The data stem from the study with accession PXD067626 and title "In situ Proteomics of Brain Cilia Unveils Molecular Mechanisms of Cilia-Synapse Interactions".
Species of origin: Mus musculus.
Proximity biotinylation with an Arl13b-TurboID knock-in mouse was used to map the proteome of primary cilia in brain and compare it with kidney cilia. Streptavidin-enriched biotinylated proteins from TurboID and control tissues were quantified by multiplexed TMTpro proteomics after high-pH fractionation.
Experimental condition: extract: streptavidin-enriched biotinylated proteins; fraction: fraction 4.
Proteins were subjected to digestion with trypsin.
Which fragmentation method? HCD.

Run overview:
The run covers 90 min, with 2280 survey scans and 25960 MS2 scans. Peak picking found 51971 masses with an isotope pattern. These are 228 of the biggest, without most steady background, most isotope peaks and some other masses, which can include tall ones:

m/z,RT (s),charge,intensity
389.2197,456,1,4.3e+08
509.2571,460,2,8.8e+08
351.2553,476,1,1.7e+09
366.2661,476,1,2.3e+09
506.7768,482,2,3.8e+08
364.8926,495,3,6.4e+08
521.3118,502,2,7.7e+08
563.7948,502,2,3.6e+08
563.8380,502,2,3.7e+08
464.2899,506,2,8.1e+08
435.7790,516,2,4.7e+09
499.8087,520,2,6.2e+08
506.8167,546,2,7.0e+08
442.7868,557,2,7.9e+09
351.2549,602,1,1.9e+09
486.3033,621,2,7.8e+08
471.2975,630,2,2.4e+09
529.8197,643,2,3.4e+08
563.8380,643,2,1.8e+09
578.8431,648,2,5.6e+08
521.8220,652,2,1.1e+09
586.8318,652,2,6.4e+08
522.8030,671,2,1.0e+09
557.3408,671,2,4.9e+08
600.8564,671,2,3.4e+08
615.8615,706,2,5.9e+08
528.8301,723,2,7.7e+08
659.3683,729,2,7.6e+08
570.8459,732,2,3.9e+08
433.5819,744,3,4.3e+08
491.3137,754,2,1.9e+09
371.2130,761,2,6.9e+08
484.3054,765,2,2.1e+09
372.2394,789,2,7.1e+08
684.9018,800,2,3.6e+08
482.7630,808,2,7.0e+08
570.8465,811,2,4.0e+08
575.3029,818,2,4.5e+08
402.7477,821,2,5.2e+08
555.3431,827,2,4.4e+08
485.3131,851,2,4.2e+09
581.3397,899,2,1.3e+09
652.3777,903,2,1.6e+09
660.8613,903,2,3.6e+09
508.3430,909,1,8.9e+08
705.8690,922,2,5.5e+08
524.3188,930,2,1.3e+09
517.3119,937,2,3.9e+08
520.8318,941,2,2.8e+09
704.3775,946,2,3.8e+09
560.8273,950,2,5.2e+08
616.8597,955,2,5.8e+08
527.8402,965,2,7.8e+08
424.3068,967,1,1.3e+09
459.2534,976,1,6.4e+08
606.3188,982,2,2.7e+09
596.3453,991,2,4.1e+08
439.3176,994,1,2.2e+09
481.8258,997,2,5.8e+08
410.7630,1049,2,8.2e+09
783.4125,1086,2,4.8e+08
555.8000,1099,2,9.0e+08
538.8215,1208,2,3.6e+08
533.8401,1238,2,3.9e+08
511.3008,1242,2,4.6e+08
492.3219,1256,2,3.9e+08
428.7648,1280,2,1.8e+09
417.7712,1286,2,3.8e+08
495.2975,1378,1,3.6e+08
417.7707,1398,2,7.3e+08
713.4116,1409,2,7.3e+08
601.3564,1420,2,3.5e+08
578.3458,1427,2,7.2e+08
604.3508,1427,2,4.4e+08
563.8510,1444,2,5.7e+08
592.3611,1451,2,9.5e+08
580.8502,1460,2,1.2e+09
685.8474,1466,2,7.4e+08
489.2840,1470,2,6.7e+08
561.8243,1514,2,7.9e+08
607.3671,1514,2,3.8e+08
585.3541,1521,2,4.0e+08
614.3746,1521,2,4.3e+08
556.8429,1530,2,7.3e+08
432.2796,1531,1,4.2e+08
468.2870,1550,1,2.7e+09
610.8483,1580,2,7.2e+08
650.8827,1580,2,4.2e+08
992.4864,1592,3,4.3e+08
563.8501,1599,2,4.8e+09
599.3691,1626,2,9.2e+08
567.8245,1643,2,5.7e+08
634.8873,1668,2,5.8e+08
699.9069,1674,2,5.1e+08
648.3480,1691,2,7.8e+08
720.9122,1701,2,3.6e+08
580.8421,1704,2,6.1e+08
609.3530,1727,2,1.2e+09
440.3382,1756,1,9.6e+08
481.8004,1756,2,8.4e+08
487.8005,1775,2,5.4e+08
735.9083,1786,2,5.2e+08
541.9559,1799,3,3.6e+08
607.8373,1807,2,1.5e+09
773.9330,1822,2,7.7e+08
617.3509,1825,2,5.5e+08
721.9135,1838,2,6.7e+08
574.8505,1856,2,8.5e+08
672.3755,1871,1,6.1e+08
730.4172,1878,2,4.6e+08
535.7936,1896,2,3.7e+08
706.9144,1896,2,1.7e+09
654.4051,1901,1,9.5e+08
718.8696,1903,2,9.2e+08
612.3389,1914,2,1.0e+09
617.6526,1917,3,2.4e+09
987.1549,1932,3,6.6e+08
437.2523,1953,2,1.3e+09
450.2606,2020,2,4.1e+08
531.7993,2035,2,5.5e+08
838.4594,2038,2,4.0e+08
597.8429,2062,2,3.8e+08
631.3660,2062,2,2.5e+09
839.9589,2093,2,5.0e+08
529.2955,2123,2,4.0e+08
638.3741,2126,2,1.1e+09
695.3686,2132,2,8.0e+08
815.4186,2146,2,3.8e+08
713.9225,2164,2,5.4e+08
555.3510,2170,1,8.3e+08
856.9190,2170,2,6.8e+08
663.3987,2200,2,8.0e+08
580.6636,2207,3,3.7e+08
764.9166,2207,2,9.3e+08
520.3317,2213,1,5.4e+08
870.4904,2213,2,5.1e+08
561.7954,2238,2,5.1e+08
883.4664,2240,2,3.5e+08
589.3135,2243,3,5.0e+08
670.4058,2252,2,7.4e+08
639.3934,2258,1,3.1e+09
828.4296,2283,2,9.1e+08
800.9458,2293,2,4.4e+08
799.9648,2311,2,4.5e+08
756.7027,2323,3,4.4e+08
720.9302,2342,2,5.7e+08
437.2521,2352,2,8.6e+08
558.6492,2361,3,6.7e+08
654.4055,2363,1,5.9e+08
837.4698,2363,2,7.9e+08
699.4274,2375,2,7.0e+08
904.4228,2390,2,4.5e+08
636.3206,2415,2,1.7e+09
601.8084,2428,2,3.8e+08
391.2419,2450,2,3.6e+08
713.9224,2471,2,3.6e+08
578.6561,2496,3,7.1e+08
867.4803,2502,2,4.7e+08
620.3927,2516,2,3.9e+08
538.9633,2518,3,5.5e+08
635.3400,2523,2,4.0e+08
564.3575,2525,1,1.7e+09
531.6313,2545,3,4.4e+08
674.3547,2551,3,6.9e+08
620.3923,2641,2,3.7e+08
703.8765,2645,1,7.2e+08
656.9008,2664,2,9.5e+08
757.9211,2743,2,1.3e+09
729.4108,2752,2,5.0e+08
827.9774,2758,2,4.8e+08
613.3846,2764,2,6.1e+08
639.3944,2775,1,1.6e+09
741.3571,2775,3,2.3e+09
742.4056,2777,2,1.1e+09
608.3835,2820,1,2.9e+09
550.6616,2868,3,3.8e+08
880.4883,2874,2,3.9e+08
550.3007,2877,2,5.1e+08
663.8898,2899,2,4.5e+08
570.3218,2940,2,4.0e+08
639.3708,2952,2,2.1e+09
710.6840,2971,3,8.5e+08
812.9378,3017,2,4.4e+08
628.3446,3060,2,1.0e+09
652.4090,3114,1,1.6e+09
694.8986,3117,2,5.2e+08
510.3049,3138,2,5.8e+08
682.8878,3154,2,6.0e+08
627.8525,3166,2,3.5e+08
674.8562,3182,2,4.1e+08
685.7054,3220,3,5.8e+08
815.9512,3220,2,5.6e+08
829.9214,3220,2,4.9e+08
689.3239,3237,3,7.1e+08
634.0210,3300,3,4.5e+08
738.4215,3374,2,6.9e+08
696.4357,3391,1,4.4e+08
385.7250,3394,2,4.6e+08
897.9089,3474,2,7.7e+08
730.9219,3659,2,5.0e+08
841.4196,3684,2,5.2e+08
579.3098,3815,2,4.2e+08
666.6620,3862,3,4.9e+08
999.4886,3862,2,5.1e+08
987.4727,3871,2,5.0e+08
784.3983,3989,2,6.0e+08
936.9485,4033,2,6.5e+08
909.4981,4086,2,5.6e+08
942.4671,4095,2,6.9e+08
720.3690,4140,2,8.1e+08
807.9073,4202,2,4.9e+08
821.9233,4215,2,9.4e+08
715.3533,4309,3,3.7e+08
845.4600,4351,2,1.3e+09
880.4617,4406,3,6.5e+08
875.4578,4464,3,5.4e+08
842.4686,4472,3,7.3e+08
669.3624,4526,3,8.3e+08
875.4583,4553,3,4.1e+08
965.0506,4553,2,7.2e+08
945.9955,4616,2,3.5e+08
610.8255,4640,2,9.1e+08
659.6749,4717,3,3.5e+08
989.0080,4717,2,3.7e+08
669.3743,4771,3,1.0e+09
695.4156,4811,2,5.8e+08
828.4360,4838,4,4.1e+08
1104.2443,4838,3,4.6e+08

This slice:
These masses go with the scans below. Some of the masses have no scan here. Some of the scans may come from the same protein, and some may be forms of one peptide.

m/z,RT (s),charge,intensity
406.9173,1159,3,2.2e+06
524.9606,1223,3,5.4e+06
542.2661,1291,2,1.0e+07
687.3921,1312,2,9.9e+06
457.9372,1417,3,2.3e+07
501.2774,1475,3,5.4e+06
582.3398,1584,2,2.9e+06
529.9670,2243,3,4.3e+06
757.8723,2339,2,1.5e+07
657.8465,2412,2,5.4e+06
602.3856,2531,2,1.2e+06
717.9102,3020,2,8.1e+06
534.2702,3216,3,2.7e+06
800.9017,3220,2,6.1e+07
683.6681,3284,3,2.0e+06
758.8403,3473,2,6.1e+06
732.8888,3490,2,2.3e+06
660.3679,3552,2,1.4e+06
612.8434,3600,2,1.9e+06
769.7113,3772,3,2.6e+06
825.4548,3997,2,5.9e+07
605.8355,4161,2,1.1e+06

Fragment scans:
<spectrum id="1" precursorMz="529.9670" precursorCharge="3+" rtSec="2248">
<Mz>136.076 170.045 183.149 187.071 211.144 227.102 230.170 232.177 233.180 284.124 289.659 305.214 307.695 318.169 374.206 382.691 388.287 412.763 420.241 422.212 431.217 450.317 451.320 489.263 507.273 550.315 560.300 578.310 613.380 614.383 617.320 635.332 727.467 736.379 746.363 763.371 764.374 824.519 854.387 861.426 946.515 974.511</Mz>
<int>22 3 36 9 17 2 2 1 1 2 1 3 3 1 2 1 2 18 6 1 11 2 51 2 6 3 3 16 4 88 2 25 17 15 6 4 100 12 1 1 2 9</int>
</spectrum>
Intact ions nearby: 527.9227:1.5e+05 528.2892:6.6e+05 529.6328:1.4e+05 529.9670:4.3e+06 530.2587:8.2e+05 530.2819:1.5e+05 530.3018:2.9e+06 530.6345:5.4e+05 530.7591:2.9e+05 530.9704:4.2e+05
Fragment annotation:
* 136.08 = imm(Y)
* 183.15 = int PL-CO
* 187.07 = int GE
* 211.14 = int PL
* 227.10 = int EP
* 284.12 = int GEP
* 305.21 = tag ion
* 307.70 = y2++
* 374.21 = int PLY
* 412.76 = y4++
* 420.24 = b1
* 451.32 = y1
* 489.26 = b2-H2O
* 507.27 = b2
* 550.32 = a3
* 560.30 = b3-H2O
* 578.31 = b3
* 614.38 = y2
* 617.32 = b4-H2O
* 635.33 = b4
* 727.47 = y3
* 736.38 = a5
* 746.36 = b5-H2O
* 764.37 = b5
* 824.52 = y4
* 861.43 = b6
* 946.52 = a7
* 974.51 = b7
Sequence: (tmtpro)-DSAGEPLYK(tmtpro) - 0.99
From: Plexin-B2 (Plxnb2, B2RXS4)

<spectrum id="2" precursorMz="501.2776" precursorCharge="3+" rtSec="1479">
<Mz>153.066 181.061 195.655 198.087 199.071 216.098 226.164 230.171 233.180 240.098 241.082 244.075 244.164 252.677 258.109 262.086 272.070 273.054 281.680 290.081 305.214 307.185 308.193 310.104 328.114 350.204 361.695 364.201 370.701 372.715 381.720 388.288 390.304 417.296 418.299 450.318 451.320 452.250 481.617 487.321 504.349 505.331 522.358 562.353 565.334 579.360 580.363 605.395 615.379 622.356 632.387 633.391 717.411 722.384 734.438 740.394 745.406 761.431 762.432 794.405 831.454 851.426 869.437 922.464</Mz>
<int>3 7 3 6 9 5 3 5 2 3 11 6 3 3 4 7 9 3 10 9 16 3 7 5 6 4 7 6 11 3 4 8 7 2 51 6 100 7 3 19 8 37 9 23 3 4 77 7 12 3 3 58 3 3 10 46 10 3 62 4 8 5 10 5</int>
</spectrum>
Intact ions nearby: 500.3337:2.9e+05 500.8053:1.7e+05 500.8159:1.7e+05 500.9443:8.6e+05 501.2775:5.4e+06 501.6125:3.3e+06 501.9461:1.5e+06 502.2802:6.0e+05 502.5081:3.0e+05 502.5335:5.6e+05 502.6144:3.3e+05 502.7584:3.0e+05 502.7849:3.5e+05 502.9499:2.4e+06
Fragment annotation:
* 198.09 = int SQ-H2O
* 216.10 = int SQ
* 226.16 = y1++
* 240.10 = int QE-H2O
* 258.11 = int QE
* 262.09 = int EC(cam)-CO
* 272.07 = int EC(cam)-H2O
* 281.68 = y2-H2O++
* 290.08 = int EC(cam)
* 305.21 = tag ion
* 361.70 = y3-H2O++
* 370.70 = y3++
* 390.30 = a1
* 418.30 = b1
* 451.32 = y1
* 487.32 = b2-H2O
* 505.33 = b2
* 562.35 = y2-H2O
* 580.36 = y2
* 605.40 = a3
* 615.38 = b3-H2O
* 633.39 = b3
* 722.38 = y3-H2O
* 734.44 = a4
* 740.39 = y3
* 745.41 = b4-NH3
* 762.43 = b4
* 851.43 = y4-H2O
* 869.44 = y4
* 922.46 = b5
Sequence: (tmtpro)-LSQEC(cam)EK(tmtpro) - 0.99
From: Heat shock 70 kDa protein 4 (Hspa4, Q61316)

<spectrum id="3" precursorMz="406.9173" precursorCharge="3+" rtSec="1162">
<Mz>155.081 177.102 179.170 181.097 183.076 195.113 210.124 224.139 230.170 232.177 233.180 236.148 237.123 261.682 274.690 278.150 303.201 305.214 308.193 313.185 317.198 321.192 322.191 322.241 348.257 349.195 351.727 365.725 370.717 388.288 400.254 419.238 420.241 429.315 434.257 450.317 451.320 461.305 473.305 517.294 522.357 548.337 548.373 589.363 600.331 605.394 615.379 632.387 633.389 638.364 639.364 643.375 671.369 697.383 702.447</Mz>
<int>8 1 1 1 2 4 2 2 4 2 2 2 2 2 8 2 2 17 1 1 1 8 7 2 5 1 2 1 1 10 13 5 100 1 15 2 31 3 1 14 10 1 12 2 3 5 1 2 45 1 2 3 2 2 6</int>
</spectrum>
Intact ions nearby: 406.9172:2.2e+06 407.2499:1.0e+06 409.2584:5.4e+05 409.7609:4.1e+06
Fragment annotation:
* 236.15 = y4-NH3++
* 305.21 = tag ion
* 351.73 = y6++
* 400.25 = y7++
* 420.24 = b1
* 517.29 = b2
* 589.36 = y5
* 702.45 = y6
Sequence: (tmtpro)-DPLTITVR - 0.75
From: Complement C3 (C3, Q2UVX4, Bos taurus), a common contaminant, if the peptide is right

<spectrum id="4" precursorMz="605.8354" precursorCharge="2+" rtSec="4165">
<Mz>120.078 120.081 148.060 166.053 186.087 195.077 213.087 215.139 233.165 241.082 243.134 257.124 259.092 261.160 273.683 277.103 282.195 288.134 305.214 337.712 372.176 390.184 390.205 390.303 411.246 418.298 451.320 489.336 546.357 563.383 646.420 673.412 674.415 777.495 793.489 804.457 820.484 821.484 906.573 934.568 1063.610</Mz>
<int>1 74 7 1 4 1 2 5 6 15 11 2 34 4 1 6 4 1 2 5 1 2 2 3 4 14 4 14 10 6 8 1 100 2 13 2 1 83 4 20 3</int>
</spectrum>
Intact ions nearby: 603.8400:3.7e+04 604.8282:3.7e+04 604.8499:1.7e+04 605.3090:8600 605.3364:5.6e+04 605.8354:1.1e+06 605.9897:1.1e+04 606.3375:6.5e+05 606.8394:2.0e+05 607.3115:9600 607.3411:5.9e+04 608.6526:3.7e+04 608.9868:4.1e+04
Fragment annotation:
* 120.08 = imm(F)
* 148.06 = y1
* 186.09 = int GQ
* 215.14 = int LE-CO
* 233.17 = int FL-CO
* 243.13 = int LE
* 257.12 = int AGQ
* 259.09 = y2-H2O
* 261.16 = int FL
* 277.10 = y2
* 305.21 = tag ion
* 372.18 = y3-H2O
* 390.18 = y3
* 390.21 = int FLE
* 390.30 = a1
* 418.30 = b1
* 489.34 = b2
* 546.36 = b3
* 646.42 = a4
* 674.42 = b4
* 793.49 = a5
* 804.46 = b5-NH3
* 821.48 = b5
* 906.57 = a6
* 934.57 = b6
* 1063.61 = b7
Sequence: (tmtpro)-LAGQFLEE - 0.99
From: Myelin-oligodendrocyte glycoprotein (Mog, Q61885)

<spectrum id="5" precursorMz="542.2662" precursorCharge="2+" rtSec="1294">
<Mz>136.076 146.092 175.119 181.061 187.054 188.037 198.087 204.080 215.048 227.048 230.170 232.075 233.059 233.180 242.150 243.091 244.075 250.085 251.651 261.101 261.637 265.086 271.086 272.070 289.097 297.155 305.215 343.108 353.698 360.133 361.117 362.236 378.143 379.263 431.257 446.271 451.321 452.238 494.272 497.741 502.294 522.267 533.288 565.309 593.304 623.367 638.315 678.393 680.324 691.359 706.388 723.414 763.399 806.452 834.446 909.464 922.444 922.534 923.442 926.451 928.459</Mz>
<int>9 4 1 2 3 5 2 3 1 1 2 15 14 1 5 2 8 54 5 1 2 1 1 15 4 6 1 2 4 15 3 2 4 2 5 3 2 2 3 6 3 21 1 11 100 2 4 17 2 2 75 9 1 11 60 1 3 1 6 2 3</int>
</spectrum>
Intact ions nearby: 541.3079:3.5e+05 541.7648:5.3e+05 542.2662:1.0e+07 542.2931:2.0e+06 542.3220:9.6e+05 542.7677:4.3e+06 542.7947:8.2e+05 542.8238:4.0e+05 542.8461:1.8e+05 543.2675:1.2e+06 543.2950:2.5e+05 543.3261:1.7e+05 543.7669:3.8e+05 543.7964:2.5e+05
Fragment annotation:
* 232.08 = y2-H2O
* 242.15 = int LQ
* 250.09 = y2
* 261.10 = int QC(cam)-CO
* 289.10 = int QC(cam)
* 305.22 = tag ion
* 360.13 = y3-H2O
* 361.12 = y3-NH3
* 362.24 = b1
* 378.14 = y3
* 494.27 = a2
* 522.27 = b2
* 565.31 = a3
* 593.30 = b3
* 678.39 = a4
* 706.39 = b4
* 806.45 = a5
* 834.45 = b5
Sequence: (tmtpro)-GC(cam)ALQC(cam)A - 0.98
From: Heat shock 70 kDa protein 4 (Hspa4, Q61316) (or a close relative)

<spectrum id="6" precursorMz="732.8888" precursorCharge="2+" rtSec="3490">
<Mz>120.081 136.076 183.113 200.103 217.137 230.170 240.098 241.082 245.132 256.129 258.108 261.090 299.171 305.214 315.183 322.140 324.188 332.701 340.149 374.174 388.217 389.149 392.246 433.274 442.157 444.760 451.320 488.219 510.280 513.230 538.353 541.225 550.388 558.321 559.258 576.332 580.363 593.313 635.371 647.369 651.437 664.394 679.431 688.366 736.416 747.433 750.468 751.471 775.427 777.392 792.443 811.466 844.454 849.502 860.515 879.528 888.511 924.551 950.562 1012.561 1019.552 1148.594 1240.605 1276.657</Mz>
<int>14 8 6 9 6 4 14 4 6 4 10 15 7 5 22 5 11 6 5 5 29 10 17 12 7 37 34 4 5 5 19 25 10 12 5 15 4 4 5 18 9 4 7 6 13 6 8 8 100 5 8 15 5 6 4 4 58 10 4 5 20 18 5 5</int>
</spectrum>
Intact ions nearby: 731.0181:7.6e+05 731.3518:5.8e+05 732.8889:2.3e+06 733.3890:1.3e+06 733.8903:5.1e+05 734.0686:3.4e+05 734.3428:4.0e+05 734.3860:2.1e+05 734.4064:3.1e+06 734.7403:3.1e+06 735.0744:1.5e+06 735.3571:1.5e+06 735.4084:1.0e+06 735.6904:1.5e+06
Fragment annotation:
* 256.13 = int PSA
* 299.17 = y3-H2O
* 305.21 = tag ion
* 374.17 = int LME
* 389.15 = int MEQ
* 392.25 = b1
* 488.22 = int MEQV
* 558.32 = b3-H2O
* 559.26 = y5-H2O
* 576.33 = b3
* 647.37 = b4
* 747.43 = a5
* 775.43 = b5
* 860.52 = a6
* 888.51 = b6
* 1019.55 = b7
* 1148.59 = b8
* 1276.66 = b9
Sequence: (tmtpro)-SPSAQLMEQVA - 0.99
From: Dynactin subunit 1 (Dctn1, O08788)

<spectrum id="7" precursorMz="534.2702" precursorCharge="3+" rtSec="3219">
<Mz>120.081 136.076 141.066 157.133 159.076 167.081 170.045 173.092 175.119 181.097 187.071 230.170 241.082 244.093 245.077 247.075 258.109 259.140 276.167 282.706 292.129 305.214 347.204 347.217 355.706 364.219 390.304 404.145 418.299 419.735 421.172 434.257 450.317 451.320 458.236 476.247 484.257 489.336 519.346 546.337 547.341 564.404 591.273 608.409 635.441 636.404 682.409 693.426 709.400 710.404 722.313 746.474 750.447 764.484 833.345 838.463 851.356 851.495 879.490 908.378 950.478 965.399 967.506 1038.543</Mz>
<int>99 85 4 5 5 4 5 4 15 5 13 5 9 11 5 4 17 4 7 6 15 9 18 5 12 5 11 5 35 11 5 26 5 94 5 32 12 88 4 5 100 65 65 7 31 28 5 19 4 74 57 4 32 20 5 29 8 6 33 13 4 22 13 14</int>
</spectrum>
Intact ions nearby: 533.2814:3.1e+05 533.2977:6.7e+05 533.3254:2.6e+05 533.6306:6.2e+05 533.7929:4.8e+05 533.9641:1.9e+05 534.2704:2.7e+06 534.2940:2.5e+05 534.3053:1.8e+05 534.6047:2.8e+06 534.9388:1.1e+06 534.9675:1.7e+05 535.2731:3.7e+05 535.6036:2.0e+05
Fragment annotation:
* 120.08 = imm(F)
* 159.08 = int GE-CO
* 173.09 = int AT
* 175.12 = y1
* 187.07 = int GE
* 244.09 = int GGE
* 245.08 = int DE
* 247.08 = int MD
* 259.14 = y2-NH3
* 276.17 = y2
* 305.21 = tag ion
* 347.20 = y3
* 390.30 = a1
* 418.30 = b1
* 458.24 = y4-H2O
* 476.25 = y4
* 489.34 = b2
* 591.27 = y5
* 608.41 = a3
* 636.40 = b3
* 693.43 = b4
* 722.31 = y6
* 750.45 = b5
* 833.35 = y7-H2O
* 851.36 = y7
* 851.50 = a6
* 879.49 = b6
* 908.38 = y8
* 965.40 = y9
Sequence: (tmtpro)-IAFGGEMDEATR - 0.99
From: Aldehyde dehydrogenase family 3 member A2 (Aldh3a2, P47740)

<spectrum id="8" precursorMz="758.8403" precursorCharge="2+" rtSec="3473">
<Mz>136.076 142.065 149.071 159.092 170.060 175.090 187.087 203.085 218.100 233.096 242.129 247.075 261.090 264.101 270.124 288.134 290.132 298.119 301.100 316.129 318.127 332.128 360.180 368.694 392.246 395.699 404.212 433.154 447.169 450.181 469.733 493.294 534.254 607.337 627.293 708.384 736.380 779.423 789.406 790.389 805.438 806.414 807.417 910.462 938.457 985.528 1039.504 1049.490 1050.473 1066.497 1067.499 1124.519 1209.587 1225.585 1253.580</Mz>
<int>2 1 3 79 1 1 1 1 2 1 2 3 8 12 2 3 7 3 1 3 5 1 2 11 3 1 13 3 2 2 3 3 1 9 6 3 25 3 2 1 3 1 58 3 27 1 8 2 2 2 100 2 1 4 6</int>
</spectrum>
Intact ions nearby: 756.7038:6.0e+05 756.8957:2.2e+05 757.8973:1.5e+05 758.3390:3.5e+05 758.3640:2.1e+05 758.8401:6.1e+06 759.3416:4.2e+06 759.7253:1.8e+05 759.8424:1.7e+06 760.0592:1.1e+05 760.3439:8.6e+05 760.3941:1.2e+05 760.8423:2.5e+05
Fragment annotation:
* 159.09 = imm(W)
* 175.09 = int AM-CO
* 203.09 = int AM
* 233.10 = int ME-CO
* 247.08 = y2-NH3
* 261.09 = int ME
* 264.10 = y2
* 288.13 = int EW-CO
* 290.13 = int WM-CO
* 298.12 = int EW-H2O
* 316.13 = int EW
* 318.13 = int WM
* 332.13 = int EAM
* 392.25 = b1
* 433.15 = y3-NH3
* 447.17 = int MEW
* 450.18 = y3
* 493.29 = b2
* 607.34 = b3
* 708.38 = a4
* 736.38 = b4
* 779.42 = a5
* 789.41 = b5-H2O
* 790.39 = b5-NH3
* 807.42 = b5
* 910.46 = a6
* 938.46 = b6
* 1039.50 = a7
* 1049.49 = b7-H2O
* 1050.47 = b7-NH3
* 1067.50 = b7
* 1225.59 = a8
* 1253.58 = b8
Sequence: (tmtpro)-STNEAMEWMN - 0.99
From: Heat shock 70 kDa protein 4 (Hspa4, Q61316)

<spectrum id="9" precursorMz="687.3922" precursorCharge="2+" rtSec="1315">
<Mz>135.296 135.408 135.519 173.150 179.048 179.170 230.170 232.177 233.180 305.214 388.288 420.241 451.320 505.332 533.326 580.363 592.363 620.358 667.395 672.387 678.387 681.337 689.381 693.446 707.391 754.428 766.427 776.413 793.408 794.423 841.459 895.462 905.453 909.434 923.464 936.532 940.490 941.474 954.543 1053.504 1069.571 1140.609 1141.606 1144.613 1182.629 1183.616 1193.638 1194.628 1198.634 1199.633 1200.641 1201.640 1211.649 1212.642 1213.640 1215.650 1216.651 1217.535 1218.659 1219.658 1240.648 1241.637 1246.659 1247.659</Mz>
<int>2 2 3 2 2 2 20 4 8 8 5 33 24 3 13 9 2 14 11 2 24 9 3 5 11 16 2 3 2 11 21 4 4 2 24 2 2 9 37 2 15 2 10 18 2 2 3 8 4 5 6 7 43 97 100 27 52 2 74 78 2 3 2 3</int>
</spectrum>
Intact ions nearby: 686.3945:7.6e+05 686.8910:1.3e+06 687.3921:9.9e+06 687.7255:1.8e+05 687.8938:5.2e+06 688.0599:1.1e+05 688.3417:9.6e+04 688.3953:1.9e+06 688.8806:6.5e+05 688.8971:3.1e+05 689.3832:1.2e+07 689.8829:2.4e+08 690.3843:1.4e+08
Fragment annotation:
* 305.21 = tag ion
* 420.24 = b1
* 451.32 = y1
* 505.33 = a2
* 533.33 = b2
* 580.36 = y2
* 592.36 = a3
* 620.36 = b3
* 667.40 = y3
* 678.39 = parent-H2O++
* 689.38 = b4-H2O
* 707.39 = b4
* 754.43 = y4
* 766.43 = a5
* 776.41 = b5-H2O
* 794.42 = b5
* 841.46 = y5
* 905.45 = b6-H2O
* 923.46 = b6
* 936.53 = y6-H2O
* 954.54 = y6
Sequence: (tmtpro)-DLSSSEK(tmtpro) - 0.99
From: Dynactin subunit 1 (Dctn1, O08788)

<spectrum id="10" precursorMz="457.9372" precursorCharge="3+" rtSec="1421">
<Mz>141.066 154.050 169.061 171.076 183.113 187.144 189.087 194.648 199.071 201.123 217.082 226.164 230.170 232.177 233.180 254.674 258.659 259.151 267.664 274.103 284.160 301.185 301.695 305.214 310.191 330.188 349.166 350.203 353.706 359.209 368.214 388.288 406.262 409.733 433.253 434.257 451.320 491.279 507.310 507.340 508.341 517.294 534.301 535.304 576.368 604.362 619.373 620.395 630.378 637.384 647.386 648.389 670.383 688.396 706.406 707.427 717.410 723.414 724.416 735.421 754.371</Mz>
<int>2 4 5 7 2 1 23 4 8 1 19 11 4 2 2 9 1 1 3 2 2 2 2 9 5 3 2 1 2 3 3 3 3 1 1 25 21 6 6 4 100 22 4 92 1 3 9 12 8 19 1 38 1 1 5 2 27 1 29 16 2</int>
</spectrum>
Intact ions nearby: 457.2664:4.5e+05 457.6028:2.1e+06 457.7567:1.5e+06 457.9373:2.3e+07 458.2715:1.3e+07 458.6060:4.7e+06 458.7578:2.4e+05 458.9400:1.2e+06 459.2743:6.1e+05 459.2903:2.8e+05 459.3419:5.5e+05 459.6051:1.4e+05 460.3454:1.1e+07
Fragment annotation:
* 183.11 = int IS-H2O
* 189.09 = int SE-CO
* 199.07 = int SE-H2O
* 201.12 = int IS
* 217.08 = int SE
* 226.16 = y1++
* 254.67 = y2++
* 274.10 = int SEG
* 305.21 = tag ion
* 310.19 = y3-H2O++
* 353.71 = y4-H2O++
* 406.26 = a1
* 434.26 = b1
* 451.32 = y1
* 507.31 = a2
* 508.34 = y2
* 517.29 = b2-H2O
* 535.30 = b2
* 619.37 = y3-H2O
* 620.40 = a3
* 630.38 = b3-H2O
* 637.38 = y3
* 648.39 = b3
* 706.41 = y4-H2O
* 707.43 = a4
* 717.41 = b4-H2O
* 724.42 = y4
* 735.42 = b4
Sequence: (tmtpro)-ETISEGK(tmtpro) - 0.99
From: Myelin-oligodendrocyte glycoprotein (Mog, Q61885)

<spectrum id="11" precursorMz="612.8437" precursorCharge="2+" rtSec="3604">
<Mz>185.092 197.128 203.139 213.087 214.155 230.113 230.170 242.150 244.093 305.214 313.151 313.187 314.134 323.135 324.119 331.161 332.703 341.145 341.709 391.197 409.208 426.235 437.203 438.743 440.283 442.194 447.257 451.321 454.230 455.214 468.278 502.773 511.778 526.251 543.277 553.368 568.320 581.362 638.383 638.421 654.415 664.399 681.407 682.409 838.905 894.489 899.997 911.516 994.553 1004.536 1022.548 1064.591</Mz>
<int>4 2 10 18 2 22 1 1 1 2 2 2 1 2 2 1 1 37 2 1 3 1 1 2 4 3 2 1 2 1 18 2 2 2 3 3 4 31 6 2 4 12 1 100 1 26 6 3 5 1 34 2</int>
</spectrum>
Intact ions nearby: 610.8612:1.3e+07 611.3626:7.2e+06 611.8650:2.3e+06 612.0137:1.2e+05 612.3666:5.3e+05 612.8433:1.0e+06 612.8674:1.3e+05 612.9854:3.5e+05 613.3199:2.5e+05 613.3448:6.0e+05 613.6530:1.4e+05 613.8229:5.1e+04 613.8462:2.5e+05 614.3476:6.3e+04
Fragment annotation:
* 185.09 = int PD-CO
* 203.14 = y2
* 213.09 = int PD
* 214.16 = int QL-CO
* 242.15 = int QL
* 244.09 = int DQ
* 305.21 = tag ion
* 313.19 = y3-H2O
* 314.13 = int TPD
* 341.15 = int PDQ
* 440.28 = a1
* 442.19 = int TPDQ
* 454.23 = int PDQL
* 468.28 = b1
* 526.25 = y5-NH3
* 543.28 = y5
* 553.37 = a2
* 581.36 = b2
* 654.42 = a3
* 664.40 = b3-H2O
* 682.41 = b3
* 894.49 = b5
* 994.55 = a6
* 1004.54 = b6-H2O
* 1022.55 = b6
Sequence: (tmtpro)-YITPDQLA - 0.98
From: Alpha-enolase (Eno1, P17182)

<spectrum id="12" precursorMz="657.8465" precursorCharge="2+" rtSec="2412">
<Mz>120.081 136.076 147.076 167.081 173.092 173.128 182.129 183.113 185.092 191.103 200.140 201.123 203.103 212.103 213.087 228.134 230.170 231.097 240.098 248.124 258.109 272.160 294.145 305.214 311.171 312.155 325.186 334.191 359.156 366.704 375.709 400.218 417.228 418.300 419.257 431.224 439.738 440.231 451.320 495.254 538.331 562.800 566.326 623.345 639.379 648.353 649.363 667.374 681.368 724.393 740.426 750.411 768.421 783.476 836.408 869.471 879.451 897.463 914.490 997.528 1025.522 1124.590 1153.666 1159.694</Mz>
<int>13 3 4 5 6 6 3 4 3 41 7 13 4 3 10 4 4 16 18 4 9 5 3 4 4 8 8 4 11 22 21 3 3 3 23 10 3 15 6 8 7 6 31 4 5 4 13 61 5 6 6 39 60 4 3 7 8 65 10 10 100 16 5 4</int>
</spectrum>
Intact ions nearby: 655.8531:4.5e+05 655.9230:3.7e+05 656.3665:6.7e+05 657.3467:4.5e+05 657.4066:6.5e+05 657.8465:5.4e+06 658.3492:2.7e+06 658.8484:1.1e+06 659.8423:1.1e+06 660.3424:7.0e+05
Fragment annotation:
* 120.08 = imm(F)
* 173.09 = y2-H2O
* 173.13 = int VT-CO
* 183.11 = int VT-H2O
* 185.09 = int TT-H2O
* 191.10 = y2
* 200.14 = int QV-CO
* 201.12 = int VT
* 203.10 = int TT
* 213.09 = int TE-H2O
* 228.13 = int QV
* 231.10 = int TE
* 240.10 = int EQ-H2O
* 258.11 = int EQ
* 272.16 = y3-H2O
* 305.21 = tag ion
* 359.16 = int TEQ
* 400.22 = y4-H2O
* 419.26 = b1
* 538.33 = a2
* 566.33 = b2
* 639.38 = a3
* 649.36 = b3-H2O
* 667.37 = b3
* 740.43 = a4
* 750.41 = b4-H2O
* 768.42 = b4
* 869.47 = a5
* 879.45 = b5-H2O
* 897.46 = b5
* 997.53 = a6
* 1025.52 = b6
* 1124.59 = b7
Sequence: (tmtpro)-NFTTEQVTA - 0.99
From: Heat shock 70 kDa protein 4 (Hspa4, Q61316)

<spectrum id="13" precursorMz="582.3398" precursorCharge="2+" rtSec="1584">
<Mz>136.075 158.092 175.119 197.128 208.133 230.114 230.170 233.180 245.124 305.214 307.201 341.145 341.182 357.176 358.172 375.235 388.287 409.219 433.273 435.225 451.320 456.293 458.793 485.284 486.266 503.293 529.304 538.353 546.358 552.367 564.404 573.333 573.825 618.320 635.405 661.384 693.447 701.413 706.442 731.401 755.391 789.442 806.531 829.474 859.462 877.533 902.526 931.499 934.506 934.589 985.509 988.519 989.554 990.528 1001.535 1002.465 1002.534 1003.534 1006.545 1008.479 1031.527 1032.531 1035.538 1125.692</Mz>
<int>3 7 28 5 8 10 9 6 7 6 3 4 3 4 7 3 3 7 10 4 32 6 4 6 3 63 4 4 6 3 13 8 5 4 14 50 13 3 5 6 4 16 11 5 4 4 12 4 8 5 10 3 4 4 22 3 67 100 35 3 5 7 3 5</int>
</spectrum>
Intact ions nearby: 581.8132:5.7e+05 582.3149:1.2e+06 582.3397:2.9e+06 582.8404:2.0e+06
Fragment annotation:
* 158.09 = y1-NH3
* 175.12 = y1
* 245.12 = y2-NH3
* 305.21 = tag ion
* 357.18 = int LDQ
* 375.24 = y3
* 433.27 = b1
* 485.28 = y4-H2O
* 486.27 = y4-NH3
* 503.29 = y4
* 546.36 = b2
* 573.33 = parent-H2O++
* 573.83 = parent-NH3++
* 618.32 = y5
* 661.38 = b3
* 731.40 = y6
* 789.44 = b4
* 902.53 = b5
* 989.55 = b6
Sequence: (tmtpro)-QLDQLSR - 0.99
From: SCY1-like protein 2 (Scyl2, Q8CFE4)

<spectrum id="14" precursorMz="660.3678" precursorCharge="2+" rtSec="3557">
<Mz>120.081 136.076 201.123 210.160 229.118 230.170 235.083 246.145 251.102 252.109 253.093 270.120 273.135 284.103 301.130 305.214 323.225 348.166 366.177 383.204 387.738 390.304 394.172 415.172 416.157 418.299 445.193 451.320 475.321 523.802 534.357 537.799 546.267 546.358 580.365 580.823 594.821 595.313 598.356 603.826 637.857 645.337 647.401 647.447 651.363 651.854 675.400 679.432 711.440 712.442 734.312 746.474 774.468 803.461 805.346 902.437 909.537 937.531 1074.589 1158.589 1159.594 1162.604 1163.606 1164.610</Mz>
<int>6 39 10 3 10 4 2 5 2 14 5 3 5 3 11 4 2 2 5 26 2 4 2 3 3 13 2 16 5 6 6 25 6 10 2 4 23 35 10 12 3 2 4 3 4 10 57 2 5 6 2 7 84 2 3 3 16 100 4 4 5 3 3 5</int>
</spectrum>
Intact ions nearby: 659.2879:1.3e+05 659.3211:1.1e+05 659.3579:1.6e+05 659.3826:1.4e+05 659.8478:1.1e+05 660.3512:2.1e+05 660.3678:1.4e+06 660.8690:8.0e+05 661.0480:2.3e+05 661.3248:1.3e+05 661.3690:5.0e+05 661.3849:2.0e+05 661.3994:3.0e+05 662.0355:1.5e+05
Fragment annotation:
* 136.08 = imm(Y)
* 229.12 = y2-NH3
* 246.15 = y2
* 252.11 = int HN
* 273.14 = int YH-CO
* 301.13 = int YH
* 305.21 = tag ion
* 366.18 = y3-NH3
* 383.20 = y3
* 390.30 = a1
* 415.17 = int YHN
* 418.30 = b1
* 475.32 = b2
* 537.80 = b7++
* 546.27 = y4
* 546.36 = b3
* 594.82 = b8++
* 645.34 = y5
* 647.40 = a4
* 651.36 = parent-H2O++
* 651.85 = parent-NH3++
* 675.40 = b4
* 746.47 = a5
* 774.47 = b5
* 902.44 = y8
* 909.54 = a6
* 937.53 = b6
* 1074.59 = b7
Sequence: (tmtpro)-IGAEVYHNL - 0.99
From: Alpha-enolase (Eno1, P17182)

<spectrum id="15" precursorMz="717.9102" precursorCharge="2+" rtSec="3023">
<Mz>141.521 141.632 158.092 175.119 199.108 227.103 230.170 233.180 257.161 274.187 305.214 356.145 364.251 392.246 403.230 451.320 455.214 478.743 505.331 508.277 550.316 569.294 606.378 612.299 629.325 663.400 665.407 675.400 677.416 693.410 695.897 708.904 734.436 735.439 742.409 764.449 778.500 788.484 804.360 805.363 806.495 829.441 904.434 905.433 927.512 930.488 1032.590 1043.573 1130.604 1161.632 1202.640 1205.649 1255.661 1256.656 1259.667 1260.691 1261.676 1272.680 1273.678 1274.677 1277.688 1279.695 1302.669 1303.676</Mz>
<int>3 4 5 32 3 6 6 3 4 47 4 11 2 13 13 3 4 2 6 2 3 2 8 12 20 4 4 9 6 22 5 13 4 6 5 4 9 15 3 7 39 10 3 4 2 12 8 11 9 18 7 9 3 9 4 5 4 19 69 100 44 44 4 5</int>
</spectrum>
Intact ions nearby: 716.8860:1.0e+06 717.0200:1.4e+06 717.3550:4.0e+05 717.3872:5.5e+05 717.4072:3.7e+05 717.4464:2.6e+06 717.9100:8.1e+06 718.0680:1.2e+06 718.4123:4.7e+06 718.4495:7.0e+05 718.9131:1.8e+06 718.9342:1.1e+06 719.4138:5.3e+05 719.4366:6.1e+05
Fragment annotation:
* 158.09 = y1-NH3
* 175.12 = y1
* 199.11 = int PE-CO
* 227.10 = int PE
* 257.16 = y2-NH3
* 274.19 = y2
* 305.21 = tag ion
* 356.15 = int PEE
* 364.25 = a1
* 392.25 = b1
* 403.23 = y3
* 455.21 = int PEEV
* 505.33 = b2
* 606.38 = b3
* 612.30 = y5-NH3
* 629.33 = y5
* 675.40 = b4-H2O
* 693.41 = b4
* 708.90 = parent-H2O++
* 742.41 = y6
* 778.50 = a5
* 788.48 = b5-H2O
* 806.50 = b5
* 829.44 = y7
* 930.49 = y8
* 1032.59 = b7
* 1043.57 = y9
* 1161.63 = b8
* 1260.69 = b9
Sequence: (tmtpro)-SLTSIPEEVR - 0.99
From: SCY1-like protein 2 (Scyl2, Q8CFE4)

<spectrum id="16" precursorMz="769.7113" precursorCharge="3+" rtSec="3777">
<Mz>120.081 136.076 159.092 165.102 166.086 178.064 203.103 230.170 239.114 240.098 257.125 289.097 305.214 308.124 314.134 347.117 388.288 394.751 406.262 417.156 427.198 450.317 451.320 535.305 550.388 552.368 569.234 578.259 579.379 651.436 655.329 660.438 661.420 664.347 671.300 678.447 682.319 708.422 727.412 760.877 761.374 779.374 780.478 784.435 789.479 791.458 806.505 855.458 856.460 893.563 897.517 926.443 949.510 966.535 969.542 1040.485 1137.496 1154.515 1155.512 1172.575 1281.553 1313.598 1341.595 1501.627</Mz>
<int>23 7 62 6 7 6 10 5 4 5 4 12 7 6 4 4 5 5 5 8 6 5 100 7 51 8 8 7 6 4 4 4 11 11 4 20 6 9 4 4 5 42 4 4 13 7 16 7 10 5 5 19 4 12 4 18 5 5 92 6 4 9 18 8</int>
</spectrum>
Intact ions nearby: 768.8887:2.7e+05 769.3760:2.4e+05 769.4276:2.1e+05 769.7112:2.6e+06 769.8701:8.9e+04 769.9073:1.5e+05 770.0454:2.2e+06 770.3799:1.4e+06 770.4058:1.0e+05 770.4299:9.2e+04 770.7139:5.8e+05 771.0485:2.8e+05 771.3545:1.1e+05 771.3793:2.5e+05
Fragment annotation:
* 120.08 = imm(F)
* 159.09 = imm(W)
* 257.13 = int QQ
* 289.10 = int C(cam)Q
* 305.21 = tag ion
* 347.12 = int WC(cam)
* 406.26 = b1
* 417.16 = int C(cam)QQ
* 451.32 = y1
* 535.31 = b2
* 550.39 = y2
* 660.44 = y3-H2O
* 661.42 = y3-NH3
* 664.35 = b3
* 678.45 = y3
* 779.37 = b4
* 789.48 = y4-NH3
* 806.51 = y4
* 926.44 = b5
* 949.51 = y5-NH3
* 966.54 = y5
* 1040.49 = b6
* 1137.50 = b7-H2O
* 1155.51 = b7
* 1313.60 = a8
* 1341.60 = b8
* 1501.63 = b9
Sequence: (tmtpro)-TEEDFNDWC(cam)QQVK(tmtpro) - 0.99
From: Cysteine protease ATG4B (Atg4b, Q8BGE6)

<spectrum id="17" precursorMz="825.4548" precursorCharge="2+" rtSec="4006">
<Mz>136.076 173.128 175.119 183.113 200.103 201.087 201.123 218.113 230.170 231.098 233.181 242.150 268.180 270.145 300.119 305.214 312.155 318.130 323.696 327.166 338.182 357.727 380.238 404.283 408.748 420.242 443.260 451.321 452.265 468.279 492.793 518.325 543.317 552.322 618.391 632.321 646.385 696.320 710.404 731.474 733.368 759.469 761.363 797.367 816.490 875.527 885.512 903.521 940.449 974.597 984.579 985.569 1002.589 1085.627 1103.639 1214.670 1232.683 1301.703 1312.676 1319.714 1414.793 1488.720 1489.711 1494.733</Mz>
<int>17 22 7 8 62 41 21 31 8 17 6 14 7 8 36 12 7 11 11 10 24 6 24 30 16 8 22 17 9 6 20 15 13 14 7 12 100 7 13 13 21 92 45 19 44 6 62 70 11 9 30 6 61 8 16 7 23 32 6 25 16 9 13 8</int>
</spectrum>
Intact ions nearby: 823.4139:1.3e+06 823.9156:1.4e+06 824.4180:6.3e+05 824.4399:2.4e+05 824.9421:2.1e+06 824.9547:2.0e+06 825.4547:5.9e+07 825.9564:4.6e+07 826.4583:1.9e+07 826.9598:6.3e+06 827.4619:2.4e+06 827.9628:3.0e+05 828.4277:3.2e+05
Fragment annotation:
* 173.13 = int VT-CO
* 183.11 = int VT-H2O
* 200.10 = y2-H2O
* 201.09 = y2-NH3
* 201.12 = int VT
* 218.11 = y2
* 231.10 = int TE
* 242.15 = int QI
* 300.12 = int TES-H2O
* 305.21 = tag ion
* 318.13 = int TES
* 404.28 = b1
* 518.33 = b2
* 618.39 = a3
* 646.39 = b3
* 731.47 = a4
* 759.47 = b4
* 816.49 = b5
* 875.53 = a6
* 885.51 = b6-H2O
* 903.52 = b6
* 974.60 = a7
* 984.58 = b7-H2O
* 985.57 = b7-NH3
* 1002.59 = b7
* 1085.63 = b8-H2O
* 1103.64 = b8
* 1214.67 = b9-H2O
* 1232.68 = b9
* 1301.70 = b10-H2O
* 1319.71 = b10
* 1414.79 = b11-H2O
Sequence: (tmtpro)-VNQIGSVTESLQA - 0.50; (tmtpro)-VNQIGSVTESIQA - 0.50
The I/L forms fit the peaks equally well.
From: Alpha-enolase (Eno1, P17182) (or a close relative)

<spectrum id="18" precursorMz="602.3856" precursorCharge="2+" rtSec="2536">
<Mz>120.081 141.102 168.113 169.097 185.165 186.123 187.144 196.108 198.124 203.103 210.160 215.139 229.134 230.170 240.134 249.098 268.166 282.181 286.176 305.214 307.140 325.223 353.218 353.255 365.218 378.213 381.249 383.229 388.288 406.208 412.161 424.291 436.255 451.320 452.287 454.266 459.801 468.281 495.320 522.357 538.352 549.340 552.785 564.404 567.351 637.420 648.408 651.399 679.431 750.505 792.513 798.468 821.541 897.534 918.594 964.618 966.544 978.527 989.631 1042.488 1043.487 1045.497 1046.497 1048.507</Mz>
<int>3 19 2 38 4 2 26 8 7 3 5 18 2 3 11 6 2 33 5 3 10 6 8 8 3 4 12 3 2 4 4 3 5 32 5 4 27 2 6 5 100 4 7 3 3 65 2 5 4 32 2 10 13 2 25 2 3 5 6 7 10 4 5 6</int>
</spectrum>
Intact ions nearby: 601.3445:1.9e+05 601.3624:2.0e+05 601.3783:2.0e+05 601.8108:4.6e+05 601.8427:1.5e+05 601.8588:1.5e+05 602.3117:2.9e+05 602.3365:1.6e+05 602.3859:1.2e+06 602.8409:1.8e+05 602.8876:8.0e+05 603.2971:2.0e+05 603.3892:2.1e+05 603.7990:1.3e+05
Fragment annotation:
* 141.10 = int AP-CO
* 169.10 = int AP
* 187.14 = a2
* 215.14 = b2
* 240.13 = int APA
* 268.17 = b3-H2O
* 282.18 = int IAP
* 286.18 = b3
* 305.21 = tag ion
* 353.22 = int IAPA
* 365.22 = b4-H2O
* 381.25 = int PALV
* 383.23 = b4
* 436.26 = b5-H2O
* 451.32 = y1
* 454.27 = b5
* 459.80 = y6++
* 468.28 = int PALVS
* 495.32 = y7++
* 538.35 = y2
* 549.34 = b6-H2O
* 567.35 = b6
* 637.42 = y3
* 648.41 = b7-H2O
* 750.51 = y4
* 821.54 = y5
* 918.59 = y6
* 989.63 = y7
Sequence: TIAPALVSK(tmtpro) - 0.99
From: Alpha-enolase (Eno1, P17182)

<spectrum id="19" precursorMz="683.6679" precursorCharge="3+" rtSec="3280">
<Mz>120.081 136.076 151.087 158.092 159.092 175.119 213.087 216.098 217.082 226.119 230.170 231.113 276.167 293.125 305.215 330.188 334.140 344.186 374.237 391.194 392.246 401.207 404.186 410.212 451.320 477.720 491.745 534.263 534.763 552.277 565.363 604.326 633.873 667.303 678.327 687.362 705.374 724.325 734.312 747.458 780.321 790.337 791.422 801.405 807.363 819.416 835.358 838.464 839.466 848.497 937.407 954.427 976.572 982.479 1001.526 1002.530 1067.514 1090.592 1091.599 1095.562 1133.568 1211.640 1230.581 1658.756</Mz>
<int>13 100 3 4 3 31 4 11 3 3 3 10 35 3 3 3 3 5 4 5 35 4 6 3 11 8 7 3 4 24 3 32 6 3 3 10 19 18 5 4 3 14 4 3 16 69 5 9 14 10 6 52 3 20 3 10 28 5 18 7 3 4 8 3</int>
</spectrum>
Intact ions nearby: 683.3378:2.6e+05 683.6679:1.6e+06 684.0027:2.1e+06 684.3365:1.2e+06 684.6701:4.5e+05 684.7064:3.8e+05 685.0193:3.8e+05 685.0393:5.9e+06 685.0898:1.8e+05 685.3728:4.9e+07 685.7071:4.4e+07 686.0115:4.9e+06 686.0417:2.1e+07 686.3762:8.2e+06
Fragment annotation:
* 136.08 = imm(Y)
* 158.09 = y1-NH3
* 175.12 = y1
* 213.09 = int PD
* 216.10 = int TN
* 217.08 = int DT
* 305.22 = tag ion
* 391.19 = int NYL
* 392.25 = b1
* 477.72 = y8++
* 534.26 = y9++
* 534.76 = y9++ isotope
* 552.28 = y4
* 604.33 = b3
* 667.30 = y5
* 687.36 = b4-H2O
* 705.37 = b4
* 724.33 = y6
* 791.42 = a5
* 801.41 = b5-H2O
* 819.42 = b5
* 937.41 = y8-NH3
* 954.43 = y8
* 982.48 = b6
* 1067.51 = y9
* 1095.56 = b7
* 1230.58 = y10
Sequence: (tmtpro)-SPDTNYLVMGDYVDR - 0.75

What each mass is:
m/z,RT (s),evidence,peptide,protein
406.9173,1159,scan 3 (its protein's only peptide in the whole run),(tmtpro)-DPLTITVR (uncertain),"C3 of Bos taurus, a contaminant, if the peptide is right (rests on one peptide)"
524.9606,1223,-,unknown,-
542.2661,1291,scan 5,(tmtpro)-GC(cam)ALQC(cam)A,Hspa4 (or a close relative)
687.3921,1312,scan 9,(tmtpro)-DLSSSEK(tmtpro),Dctn1
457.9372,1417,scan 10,(tmtpro)-ETISEGK(tmtpro),Mog
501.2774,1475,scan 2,(tmtpro)-LSQEC(cam)EK(tmtpro),Hspa4
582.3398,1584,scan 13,(tmtpro)-QLDQLSR,Scyl2
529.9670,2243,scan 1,(tmtpro)-DSAGEPLYK(tmtpro),Plxnb2
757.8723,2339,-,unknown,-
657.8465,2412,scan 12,(tmtpro)-NFTTEQVTA,Hspa4
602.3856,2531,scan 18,TIAPALVSK(tmtpro),Eno1
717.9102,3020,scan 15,(tmtpro)-SLTSIPEEVR,Scyl2
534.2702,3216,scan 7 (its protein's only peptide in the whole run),(tmtpro)-IAFGGEMDEATR,Aldh3a2 (rests on one peptide)
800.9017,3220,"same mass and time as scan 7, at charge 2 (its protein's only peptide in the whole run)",(tmtpro)-IAFGGEMDEATR,Aldh3a2 (rests on one peptide)
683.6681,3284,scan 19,(tmtpro)-SPDTNYLVMGDYVDR (uncertain),-
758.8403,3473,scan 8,(tmtpro)-STNEAMEWMN,Hspa4
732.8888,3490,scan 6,(tmtpro)-SPSAQLMEQVA,Dctn1
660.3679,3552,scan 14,(tmtpro)-IGAEVYHNL,Eno1
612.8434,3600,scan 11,(tmtpro)-YITPDQLA,Eno1
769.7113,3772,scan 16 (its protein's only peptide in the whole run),(tmtpro)-TEEDFNDWC(cam)QQVK(tmtpro),Atg4b (rests on one peptide)
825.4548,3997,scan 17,(tmtpro)-VNQIGSVTESLQA (I or L uncertain),Eno1 (or a close relative)
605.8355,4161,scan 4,(tmtpro)-LAGQFLEE,Mog

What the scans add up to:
- Scans 2, 5, 8 and 12: 4 peptides of Heat shock 70 kDa protein 4 (Hspa4, Q61316). These scans cover residues 111-119, 266-272, 375-381 and 738-747 of its 841 residues. 1 of the peptides could also come from a close relative.
- Scans 4 and 10: 2 peptides of Myelin-oligodendrocyte glycoprotein (Mog, Q61885). These scans cover residues 102-108 and 234-241 of its 246 residues.
- Scans 6 and 9: 2 peptides of Dynactin subunit 1 (Dctn1, O08788). These scans cover residues 379-385 and 1183-1193 of its 1281 residues.
- Scans 11, 14, 17 and 18: 4 peptides of Alpha-enolase (Eno1, P17182). These scans cover residues 72-80, 184-192, 270-277 and 344-356 of its 434 residues. 1 of the peptides could also come from a close relative.
- Scans 13 and 15: 2 peptides of SCY1-like protein 2 (Scyl2, Q8CFE4). These scans cover residues 281-287 and 292-301 of its 930 residues.